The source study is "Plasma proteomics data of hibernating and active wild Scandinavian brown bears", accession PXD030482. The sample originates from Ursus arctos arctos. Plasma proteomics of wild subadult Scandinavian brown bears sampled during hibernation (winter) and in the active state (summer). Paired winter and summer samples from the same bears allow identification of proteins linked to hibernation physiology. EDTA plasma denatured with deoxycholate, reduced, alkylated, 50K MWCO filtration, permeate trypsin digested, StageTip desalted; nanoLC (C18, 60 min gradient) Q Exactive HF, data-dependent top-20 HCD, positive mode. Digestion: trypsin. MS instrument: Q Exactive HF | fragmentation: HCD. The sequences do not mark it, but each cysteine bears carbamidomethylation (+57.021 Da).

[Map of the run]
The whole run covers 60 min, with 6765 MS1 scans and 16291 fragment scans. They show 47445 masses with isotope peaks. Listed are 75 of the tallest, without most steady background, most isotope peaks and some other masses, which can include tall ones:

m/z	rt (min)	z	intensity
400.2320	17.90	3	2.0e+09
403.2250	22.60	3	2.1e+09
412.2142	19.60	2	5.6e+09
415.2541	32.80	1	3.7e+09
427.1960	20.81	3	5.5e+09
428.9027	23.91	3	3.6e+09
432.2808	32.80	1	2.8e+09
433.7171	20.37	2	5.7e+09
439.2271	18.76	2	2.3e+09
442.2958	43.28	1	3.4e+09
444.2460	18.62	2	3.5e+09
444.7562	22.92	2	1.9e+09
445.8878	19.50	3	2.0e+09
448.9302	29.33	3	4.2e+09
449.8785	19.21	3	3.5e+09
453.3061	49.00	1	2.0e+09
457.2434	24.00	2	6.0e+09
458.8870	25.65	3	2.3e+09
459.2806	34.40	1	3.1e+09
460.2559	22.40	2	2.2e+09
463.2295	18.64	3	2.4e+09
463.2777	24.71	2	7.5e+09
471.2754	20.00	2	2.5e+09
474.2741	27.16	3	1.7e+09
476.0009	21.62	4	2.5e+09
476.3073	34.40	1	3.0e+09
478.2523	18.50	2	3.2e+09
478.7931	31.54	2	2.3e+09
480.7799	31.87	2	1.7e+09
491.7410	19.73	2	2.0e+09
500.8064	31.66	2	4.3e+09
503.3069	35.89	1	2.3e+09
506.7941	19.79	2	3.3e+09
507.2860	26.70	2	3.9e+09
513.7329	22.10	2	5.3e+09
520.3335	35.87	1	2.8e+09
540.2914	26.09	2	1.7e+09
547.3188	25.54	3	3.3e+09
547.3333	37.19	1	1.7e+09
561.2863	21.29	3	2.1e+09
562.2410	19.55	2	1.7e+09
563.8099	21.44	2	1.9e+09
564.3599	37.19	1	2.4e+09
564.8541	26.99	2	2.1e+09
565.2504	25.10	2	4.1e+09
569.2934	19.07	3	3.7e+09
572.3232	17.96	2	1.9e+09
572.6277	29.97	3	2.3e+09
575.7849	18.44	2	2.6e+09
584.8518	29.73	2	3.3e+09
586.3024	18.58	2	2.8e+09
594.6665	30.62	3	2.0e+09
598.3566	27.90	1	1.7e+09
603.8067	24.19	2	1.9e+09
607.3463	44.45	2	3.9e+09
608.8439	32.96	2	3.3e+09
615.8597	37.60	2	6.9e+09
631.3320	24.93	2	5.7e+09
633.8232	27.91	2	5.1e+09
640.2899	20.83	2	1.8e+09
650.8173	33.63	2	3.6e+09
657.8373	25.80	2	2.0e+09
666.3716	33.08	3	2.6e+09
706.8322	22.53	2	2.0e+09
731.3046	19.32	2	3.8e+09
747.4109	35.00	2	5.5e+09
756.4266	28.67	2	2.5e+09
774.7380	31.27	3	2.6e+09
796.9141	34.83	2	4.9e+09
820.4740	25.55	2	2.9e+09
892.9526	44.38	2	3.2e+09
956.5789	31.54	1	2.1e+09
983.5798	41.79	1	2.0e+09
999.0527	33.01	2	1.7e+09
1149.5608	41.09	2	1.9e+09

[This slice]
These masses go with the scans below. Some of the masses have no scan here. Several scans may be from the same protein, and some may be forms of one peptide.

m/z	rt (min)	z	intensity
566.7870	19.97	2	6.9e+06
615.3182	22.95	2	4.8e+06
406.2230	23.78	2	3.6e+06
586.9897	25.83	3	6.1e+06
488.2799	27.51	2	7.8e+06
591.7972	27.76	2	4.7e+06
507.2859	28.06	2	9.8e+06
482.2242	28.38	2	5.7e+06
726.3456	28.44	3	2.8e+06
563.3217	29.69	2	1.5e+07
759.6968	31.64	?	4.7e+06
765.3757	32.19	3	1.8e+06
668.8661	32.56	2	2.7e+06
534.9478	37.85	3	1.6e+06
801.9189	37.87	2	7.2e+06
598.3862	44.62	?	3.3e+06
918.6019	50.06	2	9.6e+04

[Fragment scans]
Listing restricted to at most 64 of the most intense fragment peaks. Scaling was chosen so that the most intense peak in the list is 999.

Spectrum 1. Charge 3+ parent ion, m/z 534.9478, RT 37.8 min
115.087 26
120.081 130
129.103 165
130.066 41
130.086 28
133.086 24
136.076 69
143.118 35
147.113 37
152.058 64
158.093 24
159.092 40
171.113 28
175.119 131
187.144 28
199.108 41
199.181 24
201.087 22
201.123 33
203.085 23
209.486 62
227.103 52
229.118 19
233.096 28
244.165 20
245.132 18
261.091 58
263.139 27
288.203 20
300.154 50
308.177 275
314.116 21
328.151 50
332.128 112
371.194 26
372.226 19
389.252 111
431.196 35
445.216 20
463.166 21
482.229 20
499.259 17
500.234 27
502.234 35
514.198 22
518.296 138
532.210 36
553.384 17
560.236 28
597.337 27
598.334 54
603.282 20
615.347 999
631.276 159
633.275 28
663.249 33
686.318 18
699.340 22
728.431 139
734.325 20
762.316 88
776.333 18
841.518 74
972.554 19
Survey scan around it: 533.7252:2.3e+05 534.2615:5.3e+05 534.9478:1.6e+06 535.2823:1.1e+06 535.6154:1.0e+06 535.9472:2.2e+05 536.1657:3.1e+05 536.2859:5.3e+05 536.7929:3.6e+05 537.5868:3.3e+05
Top hit: MEAVEAMLLPETLR (confidence 0.99)
From: Alpha-1-antichymotrypsin isoform X1 (SERPINA3, A0A384CNB1, Ursus maritimus)
Peak identities:
internal-AV-CO: 143.118
y1-NH3: 158.093
internal-AV: 171.113
y1: 175.119
internal-PE-CO: 199.108
internal-EA: 201.087
internal-VE-CO: 201.123
internal-AM: 203.085
internal-PE: 227.103
internal-VE: 229.118
a2: 233.096
internal-ML: 245.132
b2: 261.091
y2: 288.203
internal-EAV: 300.154
y5++: 308.177
b3-H2O: 314.116
internal-PET: 328.151
b3: 332.128
internal-AVEA: 371.194
y3-NH3: 372.226
y3: 389.252
b4: 431.196
internal-EAML: 445.216
y4: 518.296
b5: 560.236
y5-H2O: 597.337
a6: 603.282
y5: 615.347
b6: 631.276
y6: 728.431
a7: 734.325
b7: 762.316
y7: 841.518
y8: 972.554

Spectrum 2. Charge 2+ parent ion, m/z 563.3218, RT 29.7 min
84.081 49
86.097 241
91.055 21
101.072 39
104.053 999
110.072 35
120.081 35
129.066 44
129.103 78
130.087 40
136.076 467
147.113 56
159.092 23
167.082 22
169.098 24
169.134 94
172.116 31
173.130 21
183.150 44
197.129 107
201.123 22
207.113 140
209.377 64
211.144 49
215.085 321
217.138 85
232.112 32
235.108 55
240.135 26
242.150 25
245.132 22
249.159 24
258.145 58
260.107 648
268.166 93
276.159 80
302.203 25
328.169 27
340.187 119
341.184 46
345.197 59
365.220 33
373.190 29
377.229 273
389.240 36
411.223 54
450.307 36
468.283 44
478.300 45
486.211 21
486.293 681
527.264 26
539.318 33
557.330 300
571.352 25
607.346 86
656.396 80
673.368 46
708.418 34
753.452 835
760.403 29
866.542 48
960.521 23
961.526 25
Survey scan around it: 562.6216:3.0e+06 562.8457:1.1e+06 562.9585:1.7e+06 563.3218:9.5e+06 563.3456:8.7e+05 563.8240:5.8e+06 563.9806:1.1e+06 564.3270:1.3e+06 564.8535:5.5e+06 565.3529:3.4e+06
Top hit: GAMLPVAPLEK (confidence 0.99)
From: Complement C1s subcomponent (C1S, A0A452SF74, Ursus americanus)
Peak identities:
K-NH3 immonium: 84.081
L/I immonium: 86.097
a2: 101.072
M immonium: 104.053
b2: 129.066
y1-H2O: 129.103
y1-NH3: 130.087
y1: 147.113
internal-AP: 169.098
internal-PV-CO: 169.134
internal-LP-CO: 183.150
internal-PV: 197.129
internal-LP: 211.144
internal-ML-CO: 217.138
a3: 232.112
internal-ML: 245.132
y2-H2O: 258.145
b3: 260.107
internal-PVA: 268.166
y2: 276.159
internal-PLE: 340.187
a4: 345.197
internal-PVAP: 365.220
b4: 373.190
y7++: 377.229
y3: 389.240
internal-APLE: 411.223
y4-H2O: 468.283
internal-PVAPL: 478.300
y4: 486.293
y5-H2O: 539.318
y5: 557.330
internal-PVAPLE: 607.346
y6: 656.396
y7: 753.452
y8: 866.542
b10-H2O: 961.526

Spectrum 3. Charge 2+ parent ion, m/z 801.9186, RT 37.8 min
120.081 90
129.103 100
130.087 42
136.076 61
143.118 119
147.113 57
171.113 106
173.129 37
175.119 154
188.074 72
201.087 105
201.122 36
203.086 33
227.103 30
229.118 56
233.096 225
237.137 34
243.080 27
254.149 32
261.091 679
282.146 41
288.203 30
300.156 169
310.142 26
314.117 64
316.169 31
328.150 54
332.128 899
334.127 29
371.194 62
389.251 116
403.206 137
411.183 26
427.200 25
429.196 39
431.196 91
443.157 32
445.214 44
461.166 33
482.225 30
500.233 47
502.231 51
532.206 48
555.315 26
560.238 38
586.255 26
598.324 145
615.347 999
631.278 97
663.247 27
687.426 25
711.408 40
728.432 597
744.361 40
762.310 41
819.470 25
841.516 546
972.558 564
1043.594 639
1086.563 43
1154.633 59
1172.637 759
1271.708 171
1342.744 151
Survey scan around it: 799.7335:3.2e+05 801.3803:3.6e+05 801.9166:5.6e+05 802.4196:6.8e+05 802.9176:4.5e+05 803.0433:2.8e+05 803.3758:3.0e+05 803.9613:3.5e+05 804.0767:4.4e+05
Same neutral mass as scan 1, at another charge and at about the same time. The peaks in common include that scan's b6, y1, y2, y3, y5, y6, y7 and y8.
Top hit: MEAVEAMLLPETLR (confidence 0.99)
From: Alpha-1-antichymotrypsin isoform X1 (SERPINA3, A0A384CNB1, Ursus maritimus)
Peak identities:
internal-AV-CO: 143.118
internal-AV: 171.113
y1: 175.119
internal-EA: 201.087
internal-VE-CO: 201.122
internal-AM: 203.086
internal-PE: 227.103
internal-VE: 229.118
a2: 233.096
b2-H2O: 243.080
b2: 261.091
internal-EAV-H2O: 282.146
y2: 288.203
internal-EAV: 300.156
internal-PET-H2O: 310.142
b3-H2O: 314.117
internal-AML: 316.169
internal-PET: 328.150
b3: 332.128
internal-AVEA: 371.194
y3: 389.251
internal-EAVE: 429.196
b4: 431.196
internal-EAML: 445.214
b5: 560.238
y5-NH3: 598.324
y5: 615.347
b6: 631.278
y6-NH3: 711.408
y6: 728.432
y7: 841.516
y8: 972.558
y9: 1043.594
y10-H2O: 1154.633
y10: 1172.637
y11: 1271.708
y12: 1342.744

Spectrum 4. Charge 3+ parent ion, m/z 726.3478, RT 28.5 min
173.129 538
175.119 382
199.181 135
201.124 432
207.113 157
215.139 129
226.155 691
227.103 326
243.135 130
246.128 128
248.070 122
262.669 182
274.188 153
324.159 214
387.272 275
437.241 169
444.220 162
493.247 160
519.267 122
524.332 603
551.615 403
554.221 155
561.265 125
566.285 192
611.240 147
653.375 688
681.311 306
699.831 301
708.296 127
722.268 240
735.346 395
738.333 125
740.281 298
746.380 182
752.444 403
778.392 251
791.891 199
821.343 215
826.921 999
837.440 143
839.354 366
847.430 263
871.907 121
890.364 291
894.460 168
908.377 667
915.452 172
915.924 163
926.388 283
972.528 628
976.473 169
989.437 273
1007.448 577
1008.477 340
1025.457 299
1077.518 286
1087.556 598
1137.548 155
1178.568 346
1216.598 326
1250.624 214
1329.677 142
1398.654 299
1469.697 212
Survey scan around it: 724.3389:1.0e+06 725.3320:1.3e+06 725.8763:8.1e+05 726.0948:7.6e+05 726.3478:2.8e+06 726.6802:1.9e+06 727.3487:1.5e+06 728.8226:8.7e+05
Top hit: LSFSCLAGYTTETGKQEER (confidence 0.99)
From: Coagulation factor XIII B chain (F13B, A0A384BMF3, Ursus maritimus)
Peak identities:
a2: 173.129
y1: 175.119
b2: 201.124
y4: 561.265
y12++: 699.831
y13++: 735.346
y6: 746.380
y14++: 791.891
y7: 847.430
y15++: 871.907
y8: 976.473
y9: 1077.518
y10: 1178.568
y12: 1398.654
y13: 1469.697

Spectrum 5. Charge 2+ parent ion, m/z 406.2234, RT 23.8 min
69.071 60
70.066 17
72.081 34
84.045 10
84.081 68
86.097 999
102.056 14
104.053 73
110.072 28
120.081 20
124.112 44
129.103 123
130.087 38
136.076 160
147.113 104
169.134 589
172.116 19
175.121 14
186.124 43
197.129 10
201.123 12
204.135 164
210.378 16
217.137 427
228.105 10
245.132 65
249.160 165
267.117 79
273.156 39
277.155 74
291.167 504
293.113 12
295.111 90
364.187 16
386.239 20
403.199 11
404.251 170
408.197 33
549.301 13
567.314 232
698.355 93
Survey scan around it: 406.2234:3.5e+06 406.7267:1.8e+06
Top hit: IMYLSGK (confidence 0.99)
From: Alpha-1-antichymotrypsin isoform X1 (SERPINA3, A0A384CNB1, Ursus maritimus)
Peak identities:
K-NH3 immonium: 84.081
L/I immonium: 86.097
M immonium: 104.053
y1-H2O: 129.103
y1-NH3: 130.087
Y immonium: 136.076
y1: 147.113
y2-H2O: 186.124
internal-LS: 201.123
y2: 204.135
a2: 217.137
b2: 245.132
internal-YL-CO: 249.160
internal-MY-CO: 267.117
y3-H2O: 273.156
internal-YL: 277.155
y3: 291.167
internal-MY: 295.111
internal-YLS: 364.187
y4-H2O: 386.239
y4: 404.251
b3: 408.197
y5-H2O: 549.301
y5: 567.314
y6: 698.355

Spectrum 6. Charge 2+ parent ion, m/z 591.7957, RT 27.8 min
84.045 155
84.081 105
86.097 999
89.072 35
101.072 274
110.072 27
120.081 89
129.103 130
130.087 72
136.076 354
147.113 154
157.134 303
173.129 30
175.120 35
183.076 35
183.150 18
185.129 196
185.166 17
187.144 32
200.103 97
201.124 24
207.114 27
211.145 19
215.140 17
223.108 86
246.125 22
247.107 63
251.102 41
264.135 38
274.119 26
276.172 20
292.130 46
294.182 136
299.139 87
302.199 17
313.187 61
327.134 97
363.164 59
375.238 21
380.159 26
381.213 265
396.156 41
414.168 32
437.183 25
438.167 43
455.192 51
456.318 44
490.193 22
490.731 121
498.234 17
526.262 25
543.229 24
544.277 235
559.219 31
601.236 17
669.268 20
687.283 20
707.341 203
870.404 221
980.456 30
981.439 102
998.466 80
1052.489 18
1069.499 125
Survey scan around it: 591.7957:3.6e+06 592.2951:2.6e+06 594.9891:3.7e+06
Top hit: IAQYYYSFK (confidence 0.99)
From: Coagulation factor XIII B chain (F13B, A0A384BMF3, Ursus maritimus)
Peak identities:
Q-NH3 immonium: 84.045
K-NH3 immonium: 84.081
L/I immonium: 86.097
Q immonium: 101.072
F immonium: 120.081
y1-H2O: 129.103
y1-NH3: 130.087
Y immonium: 136.076
y1: 147.113
a2: 157.134
b2: 185.129
internal-AQ: 200.103
internal-YS-CO: 223.108
internal-YS: 251.102
internal-QY-CO: 264.135
y2-H2O: 276.172
internal-QY: 292.130
y2: 294.182
internal-YY-CO: 299.139
b3: 313.187
internal-YY: 327.134
internal-AQY: 363.164
y3: 381.213
internal-YYS-H2O: 396.156
internal-YYS: 414.168
internal-QYY: 455.192
y7-H2O++: 490.731
y4-H2O: 526.262
y4: 544.277
y5: 707.341
y6: 870.404
y7-H2O: 980.456
y7-NH3: 981.439
y7: 998.466
y8: 1069.499

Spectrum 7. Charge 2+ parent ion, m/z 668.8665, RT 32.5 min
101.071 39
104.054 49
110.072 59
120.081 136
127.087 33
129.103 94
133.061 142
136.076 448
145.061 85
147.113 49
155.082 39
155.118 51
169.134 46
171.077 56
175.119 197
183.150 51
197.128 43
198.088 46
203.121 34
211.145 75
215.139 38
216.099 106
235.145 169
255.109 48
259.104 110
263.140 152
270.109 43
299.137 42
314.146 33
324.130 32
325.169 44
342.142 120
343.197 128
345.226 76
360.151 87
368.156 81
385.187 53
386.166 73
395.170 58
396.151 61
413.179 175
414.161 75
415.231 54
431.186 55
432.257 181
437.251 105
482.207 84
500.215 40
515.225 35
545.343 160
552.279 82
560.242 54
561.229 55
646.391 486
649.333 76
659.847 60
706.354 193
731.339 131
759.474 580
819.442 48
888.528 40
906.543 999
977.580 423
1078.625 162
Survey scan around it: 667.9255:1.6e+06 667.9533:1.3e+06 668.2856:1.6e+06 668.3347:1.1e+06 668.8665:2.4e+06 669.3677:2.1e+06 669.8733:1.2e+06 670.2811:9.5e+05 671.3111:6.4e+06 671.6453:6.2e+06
Top hit: SGNTAFLTISGLR (confidence 0.75) or none of these (confidence 0.25)
Peak identities:
F immonium: 120.081
b2: 145.061
y1: 175.119
internal-LT-H2O: 197.128
internal-NT-H2O: 198.088
internal-LT: 215.139
internal-NT: 216.099
b3: 259.104
b4-H2O: 342.142
y3: 345.226
b4: 360.151
b5-H2O: 413.179
b5-NH3: 414.161
y4-NH3: 415.231
b5: 431.186
y4: 432.257
y5: 545.343
b6-H2O: 560.242
b6-NH3: 561.229
y6: 646.391
y7: 759.474
y8-H2O: 888.528
y8: 906.543
y9: 977.580
y10: 1078.625

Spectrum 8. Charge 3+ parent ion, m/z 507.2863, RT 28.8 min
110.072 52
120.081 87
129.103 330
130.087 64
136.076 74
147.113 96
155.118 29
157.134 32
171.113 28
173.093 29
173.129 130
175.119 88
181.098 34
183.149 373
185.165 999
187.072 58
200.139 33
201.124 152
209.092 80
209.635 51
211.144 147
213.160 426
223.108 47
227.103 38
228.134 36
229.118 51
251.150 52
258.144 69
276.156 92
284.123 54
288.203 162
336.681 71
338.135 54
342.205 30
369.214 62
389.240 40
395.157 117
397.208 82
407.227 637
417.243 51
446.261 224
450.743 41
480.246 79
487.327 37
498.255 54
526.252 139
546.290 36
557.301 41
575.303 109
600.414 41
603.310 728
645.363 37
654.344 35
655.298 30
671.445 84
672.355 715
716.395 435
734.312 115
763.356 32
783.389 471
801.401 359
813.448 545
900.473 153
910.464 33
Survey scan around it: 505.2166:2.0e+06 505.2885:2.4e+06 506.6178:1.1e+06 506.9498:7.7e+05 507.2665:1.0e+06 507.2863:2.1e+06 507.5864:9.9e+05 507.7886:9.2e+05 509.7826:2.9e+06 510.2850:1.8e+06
Top hit: KNFDNDIALVQLK picked at isotope +2 (confidence 0.50) or none of these (confidence 0.50)
From: Complement C1s subcomponent (C1S, A0A452SF74, Ursus americanus), if the peptide is right
Peak identities:
F immonium: 120.081
y1-H2O: 129.103
y1-NH3: 130.087
y1: 147.113
y4: 487.327
y5: 600.414
y6: 671.445
b6: 734.312

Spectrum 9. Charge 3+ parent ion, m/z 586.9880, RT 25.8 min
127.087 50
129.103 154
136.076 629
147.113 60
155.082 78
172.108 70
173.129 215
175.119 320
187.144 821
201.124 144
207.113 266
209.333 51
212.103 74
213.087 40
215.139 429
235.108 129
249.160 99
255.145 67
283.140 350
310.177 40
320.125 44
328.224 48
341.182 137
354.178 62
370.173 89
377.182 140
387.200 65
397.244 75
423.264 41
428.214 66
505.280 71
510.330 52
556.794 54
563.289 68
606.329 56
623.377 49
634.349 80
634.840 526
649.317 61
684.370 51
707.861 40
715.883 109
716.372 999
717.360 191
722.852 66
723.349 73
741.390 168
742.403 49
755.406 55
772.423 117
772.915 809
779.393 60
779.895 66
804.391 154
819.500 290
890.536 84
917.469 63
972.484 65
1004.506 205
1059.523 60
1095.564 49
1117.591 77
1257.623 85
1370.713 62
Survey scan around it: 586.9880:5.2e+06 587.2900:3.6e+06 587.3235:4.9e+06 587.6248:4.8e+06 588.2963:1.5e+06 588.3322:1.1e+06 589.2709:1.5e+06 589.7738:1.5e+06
Top hit: TLIYGVNTRPSGIPDR (confidence 0.75) or none of these (confidence 0.25)
Peak identities:
Y immonium: 136.076
y1: 175.119
a2: 187.144
internal-PD: 213.087
b2: 215.139
b3: 328.224
y3-NH3: 370.173
y3: 387.200
y10++: 556.794
y11++: 606.329
y12++: 634.840
y13-NH3++: 707.861
y13++: 716.372
y7: 741.390
y14++: 772.915
y10-NH3: 1095.564

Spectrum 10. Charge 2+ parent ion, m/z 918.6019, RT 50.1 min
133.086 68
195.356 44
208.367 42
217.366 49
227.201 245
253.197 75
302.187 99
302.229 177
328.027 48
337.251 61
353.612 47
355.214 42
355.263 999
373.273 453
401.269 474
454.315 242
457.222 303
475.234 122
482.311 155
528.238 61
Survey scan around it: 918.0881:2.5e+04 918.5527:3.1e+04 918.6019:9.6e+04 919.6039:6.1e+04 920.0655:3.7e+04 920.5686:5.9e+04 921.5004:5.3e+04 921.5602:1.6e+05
Top hit: no confident match

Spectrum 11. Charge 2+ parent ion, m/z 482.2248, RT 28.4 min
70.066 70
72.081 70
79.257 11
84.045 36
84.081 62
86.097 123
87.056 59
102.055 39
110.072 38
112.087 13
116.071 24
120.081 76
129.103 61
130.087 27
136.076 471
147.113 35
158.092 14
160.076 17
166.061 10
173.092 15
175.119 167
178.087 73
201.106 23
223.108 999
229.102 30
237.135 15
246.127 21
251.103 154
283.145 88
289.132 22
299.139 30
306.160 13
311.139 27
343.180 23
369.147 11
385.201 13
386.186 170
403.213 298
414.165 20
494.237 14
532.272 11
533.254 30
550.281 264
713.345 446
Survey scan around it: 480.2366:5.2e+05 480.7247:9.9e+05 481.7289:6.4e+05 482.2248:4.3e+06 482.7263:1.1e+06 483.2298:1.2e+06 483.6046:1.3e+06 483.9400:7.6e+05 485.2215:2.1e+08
Top hit: SYYFPMR (confidence 0.99)
From: Coagulation factor XIII B chain (F13B, A0A384BMF3, Ursus maritimus)
Peak identities:
P immonium: 70.066
R-NH3 immonium: 112.087
F immonium: 120.081
Y immonium: 136.076
y1-NH3: 158.092
y1: 175.119
internal-PM-CO: 201.106
a2: 223.108
internal-PM: 229.102
b2: 251.103
internal-YF-CO: 283.145
y2-NH3: 289.132
y2: 306.160
internal-YF: 311.139
y3-H2O: 385.201
y3-NH3: 386.186
y3: 403.213
b3: 414.165
y4-H2O: 532.272
y4-NH3: 533.254
y4: 550.281
y5: 713.345

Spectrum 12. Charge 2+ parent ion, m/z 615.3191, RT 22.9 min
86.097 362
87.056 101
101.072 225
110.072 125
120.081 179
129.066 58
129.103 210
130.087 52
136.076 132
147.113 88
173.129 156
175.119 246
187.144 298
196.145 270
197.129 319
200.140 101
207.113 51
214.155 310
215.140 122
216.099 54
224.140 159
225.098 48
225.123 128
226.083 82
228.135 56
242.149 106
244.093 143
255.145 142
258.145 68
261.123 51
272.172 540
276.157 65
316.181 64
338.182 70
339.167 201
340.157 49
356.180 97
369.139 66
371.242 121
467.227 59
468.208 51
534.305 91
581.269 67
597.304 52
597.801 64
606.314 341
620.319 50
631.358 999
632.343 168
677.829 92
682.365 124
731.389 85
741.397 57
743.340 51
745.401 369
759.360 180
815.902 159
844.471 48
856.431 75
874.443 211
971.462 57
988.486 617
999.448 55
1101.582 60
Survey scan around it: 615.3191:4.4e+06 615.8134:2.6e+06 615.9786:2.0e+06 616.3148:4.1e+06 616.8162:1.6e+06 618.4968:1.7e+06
Top hit: QLNENPYVPR (confidence 0.99)
From: Transferrin receptor protein 1 (TFRC, A0A452SWY6, Ursus americanus)
Peak identities:
L/I immonium: 86.097
N immonium: 87.056
a1: 101.072
Y immonium: 136.076
y1: 175.119
internal-VP: 197.129
internal-LN-CO: 200.140
a2: 214.155
internal-NE-CO: 216.099
b2-H2O: 224.140
b2-NH3: 225.123
internal-NE-H2O: 226.083
internal-LN: 228.135
b2: 242.149
internal-NE: 244.093
y2-NH3: 255.145
internal-PY: 261.123
y2: 272.172
y5++: 316.181
b3-H2O: 338.182
b3-NH3: 339.167
y3: 371.242
b4-H2O: 467.227
b4-NH3: 468.208
y4: 534.305
b5-H2O: 581.269
p-H2O++: 606.314
y5: 631.358
y6: 745.401
y7-H2O: 856.431
y7: 874.443
y8-NH3: 971.462
y8: 988.486

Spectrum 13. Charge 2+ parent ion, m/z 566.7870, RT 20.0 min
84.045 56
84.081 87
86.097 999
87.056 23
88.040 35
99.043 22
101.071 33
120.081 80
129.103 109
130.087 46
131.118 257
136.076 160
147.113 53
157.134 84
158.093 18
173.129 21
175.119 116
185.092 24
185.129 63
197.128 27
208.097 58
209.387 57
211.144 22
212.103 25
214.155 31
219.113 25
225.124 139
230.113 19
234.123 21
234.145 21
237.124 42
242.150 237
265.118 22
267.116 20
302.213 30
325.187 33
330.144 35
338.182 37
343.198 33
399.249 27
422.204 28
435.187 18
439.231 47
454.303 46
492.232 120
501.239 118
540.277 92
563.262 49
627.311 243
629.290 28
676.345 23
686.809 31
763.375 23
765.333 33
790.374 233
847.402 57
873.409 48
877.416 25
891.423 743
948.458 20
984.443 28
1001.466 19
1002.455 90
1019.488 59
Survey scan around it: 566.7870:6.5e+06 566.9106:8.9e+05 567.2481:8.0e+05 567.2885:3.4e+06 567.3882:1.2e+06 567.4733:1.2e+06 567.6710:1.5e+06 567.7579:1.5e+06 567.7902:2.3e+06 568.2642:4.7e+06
Top hit: IQTYSTTYR (confidence 0.99)
From: Coagulation factor XIII B chain (F13B, A0A384BMF3, Ursus maritimus)
Peak identities:
Q-NH3 immonium: 84.045
L/I immonium: 86.097
Q immonium: 101.071
Y immonium: 136.076
y1-NH3: 158.093
y1: 175.119
internal-QT-H2O: 212.103
a2: 214.155
b2-NH3: 225.124
internal-QT: 230.113
internal-TY-CO: 237.124
b2: 242.150
internal-TY: 265.118
b3-H2O: 325.187
y2: 338.182
b3: 343.198
y3-NH3: 422.204
y3: 439.231
y8-H2O++: 501.239
y4: 540.277
y5: 627.311
y6: 790.374
y7-H2O: 873.409
y7: 891.423
y8-H2O: 1001.466
y8-NH3: 1002.455
y8: 1019.488

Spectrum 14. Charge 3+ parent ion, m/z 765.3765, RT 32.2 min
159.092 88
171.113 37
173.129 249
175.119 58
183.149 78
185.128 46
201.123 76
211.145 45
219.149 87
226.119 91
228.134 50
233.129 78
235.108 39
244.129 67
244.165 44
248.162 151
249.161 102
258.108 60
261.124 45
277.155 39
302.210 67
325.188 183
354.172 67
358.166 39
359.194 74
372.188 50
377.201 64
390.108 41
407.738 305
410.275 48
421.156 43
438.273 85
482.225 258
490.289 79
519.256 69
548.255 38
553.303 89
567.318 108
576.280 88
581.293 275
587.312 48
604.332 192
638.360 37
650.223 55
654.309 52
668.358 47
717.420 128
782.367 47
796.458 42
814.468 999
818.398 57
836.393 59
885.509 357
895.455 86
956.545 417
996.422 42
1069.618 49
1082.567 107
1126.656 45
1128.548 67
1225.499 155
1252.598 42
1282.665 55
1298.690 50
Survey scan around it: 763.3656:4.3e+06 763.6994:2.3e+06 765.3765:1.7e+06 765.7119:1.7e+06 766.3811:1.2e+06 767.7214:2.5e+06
Top hit: DKQFGPYCGN(+0.98)GLAAPLNIETK (confidence 0.95)
From: Complement C1s subcomponent (C1S, A0A452SF74, Ursus americanus)
Peak identities:
internal-GL: 171.113
internal-PL-CO: 183.149
internal-LA: 185.128
internal-PL: 211.145
b2-H2O: 226.119
internal-LN: 228.134
internal-PY-CO: 233.129
b2: 244.129
y2: 248.162
internal-PY: 261.124
internal-PLN: 325.188
b3-H2O: 354.172
y3-H2O: 359.194
b3: 372.188
y3: 377.201
internal-CGN(+0.98)G: 390.108
y7++: 407.738
internal-PYC: 421.156
internal-PLNI: 438.273
y4: 490.289
b4: 519.256
internal-PLNIE: 567.318
b5: 576.280
y5-NH3: 587.312
y5: 604.332
internal-PYCGN(+0.98)G: 650.223
internal-PLNIET: 668.358
y6: 717.420
y7-H2O: 796.458
y7: 814.468
b7-H2O: 818.398
b7: 836.393
y8: 885.509
y9: 956.545
b8: 996.422
y10: 1069.618
y11: 1126.656
b11: 1225.499
y13: 1298.690

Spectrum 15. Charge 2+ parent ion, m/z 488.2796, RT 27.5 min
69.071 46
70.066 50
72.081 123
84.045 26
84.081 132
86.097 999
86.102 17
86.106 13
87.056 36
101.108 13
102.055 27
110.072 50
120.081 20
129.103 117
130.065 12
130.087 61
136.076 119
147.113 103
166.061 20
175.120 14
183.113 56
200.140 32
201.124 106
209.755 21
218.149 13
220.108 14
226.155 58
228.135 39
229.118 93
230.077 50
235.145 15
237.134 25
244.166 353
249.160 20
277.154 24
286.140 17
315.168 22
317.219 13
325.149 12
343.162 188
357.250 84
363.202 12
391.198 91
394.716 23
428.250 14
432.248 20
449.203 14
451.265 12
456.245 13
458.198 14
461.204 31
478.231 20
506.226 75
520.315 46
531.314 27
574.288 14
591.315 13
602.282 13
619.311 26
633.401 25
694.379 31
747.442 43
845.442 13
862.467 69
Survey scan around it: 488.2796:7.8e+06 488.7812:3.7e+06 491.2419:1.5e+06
Top hit: IDNLYLPK (confidence 0.99)
From: Alpha-1-antichymotrypsin isoform X1 (SERPINA3, A0A384CNB1, Ursus maritimus)
Peak identities:
P immonium: 70.066
K-NH3 immonium: 84.081
L/I immonium: 86.097
N immonium: 87.056
K immonium: 101.108
y1-H2O: 129.103
y1-NH3: 130.087
Y immonium: 136.076
y1: 147.113
internal-NL-CO: 200.140
a2: 201.124
y2-H2O: 226.155
internal-NL: 228.135
b2: 229.118
internal-DN: 230.077
y2: 244.166
internal-LY-CO: 249.160
internal-LY: 277.154
a3: 315.168
b3-H2O: 325.149
b3: 343.162
y3: 357.250
internal-NLY: 391.198
a4: 428.250
b4: 456.245
internal-DNLY: 506.226
y4: 520.315
a5: 591.315
b5-NH3: 602.282
b5: 619.311
y5: 633.401
y6: 747.442
y7-NH3: 845.442
y7: 862.467

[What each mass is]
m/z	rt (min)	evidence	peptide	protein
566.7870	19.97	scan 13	IQTYSTTYR	F13B
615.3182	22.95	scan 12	QLNENPYVPR	TFRC
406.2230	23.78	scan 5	IMYLSGK	SERPINA3
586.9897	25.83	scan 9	TLIYGVNTRPSGIPDR (uncertain)	-
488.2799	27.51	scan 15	IDNLYLPK	SERPINA3
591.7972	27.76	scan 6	IAQYYYSFK	F13B
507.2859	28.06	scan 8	KNFDNDIALVQLK picked at isotope +2 (uncertain)	C1S, if the peptide is right
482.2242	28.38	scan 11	SYYFPMR	F13B
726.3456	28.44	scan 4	LSFSCLAGYTTETGKQEER	F13B
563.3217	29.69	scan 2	GAMLPVAPLEK	C1S
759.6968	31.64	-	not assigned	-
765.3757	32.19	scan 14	DKQFGPYCGN(+0.98)GLAAPLNIETK	C1S
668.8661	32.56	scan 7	SGNTAFLTISGLR (uncertain)	-
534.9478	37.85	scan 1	MEAVEAMLLPETLR	SERPINA3
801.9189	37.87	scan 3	MEAVEAMLLPETLR	SERPINA3
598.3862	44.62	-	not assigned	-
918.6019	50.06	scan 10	not assigned	-

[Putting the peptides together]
- Scans 1, 3, 5 and 15: 3 peptides of Alpha-1-antichymotrypsin isoform X1 (SERPINA3, A0A384CNB1, Ursus maritimus). These scans cover residues 353-366, 377-384 and 449-455 of its 492 residues.
- Scans 2 and 14: 2 peptides of Complement C1s subcomponent (C1S, A0A452SF74, Ursus americanus). These scans cover residues 250-270 and 590-600 of its 695 residues. Scan 8 may belong here too.
- Scans 4, 6, 11 and 13: 4 peptides of Coagulation factor XIII B chain (F13B, A0A384BMF3, Ursus maritimus). These scans cover residues 35-50, 55-73 and 285-293 of its 651 residues.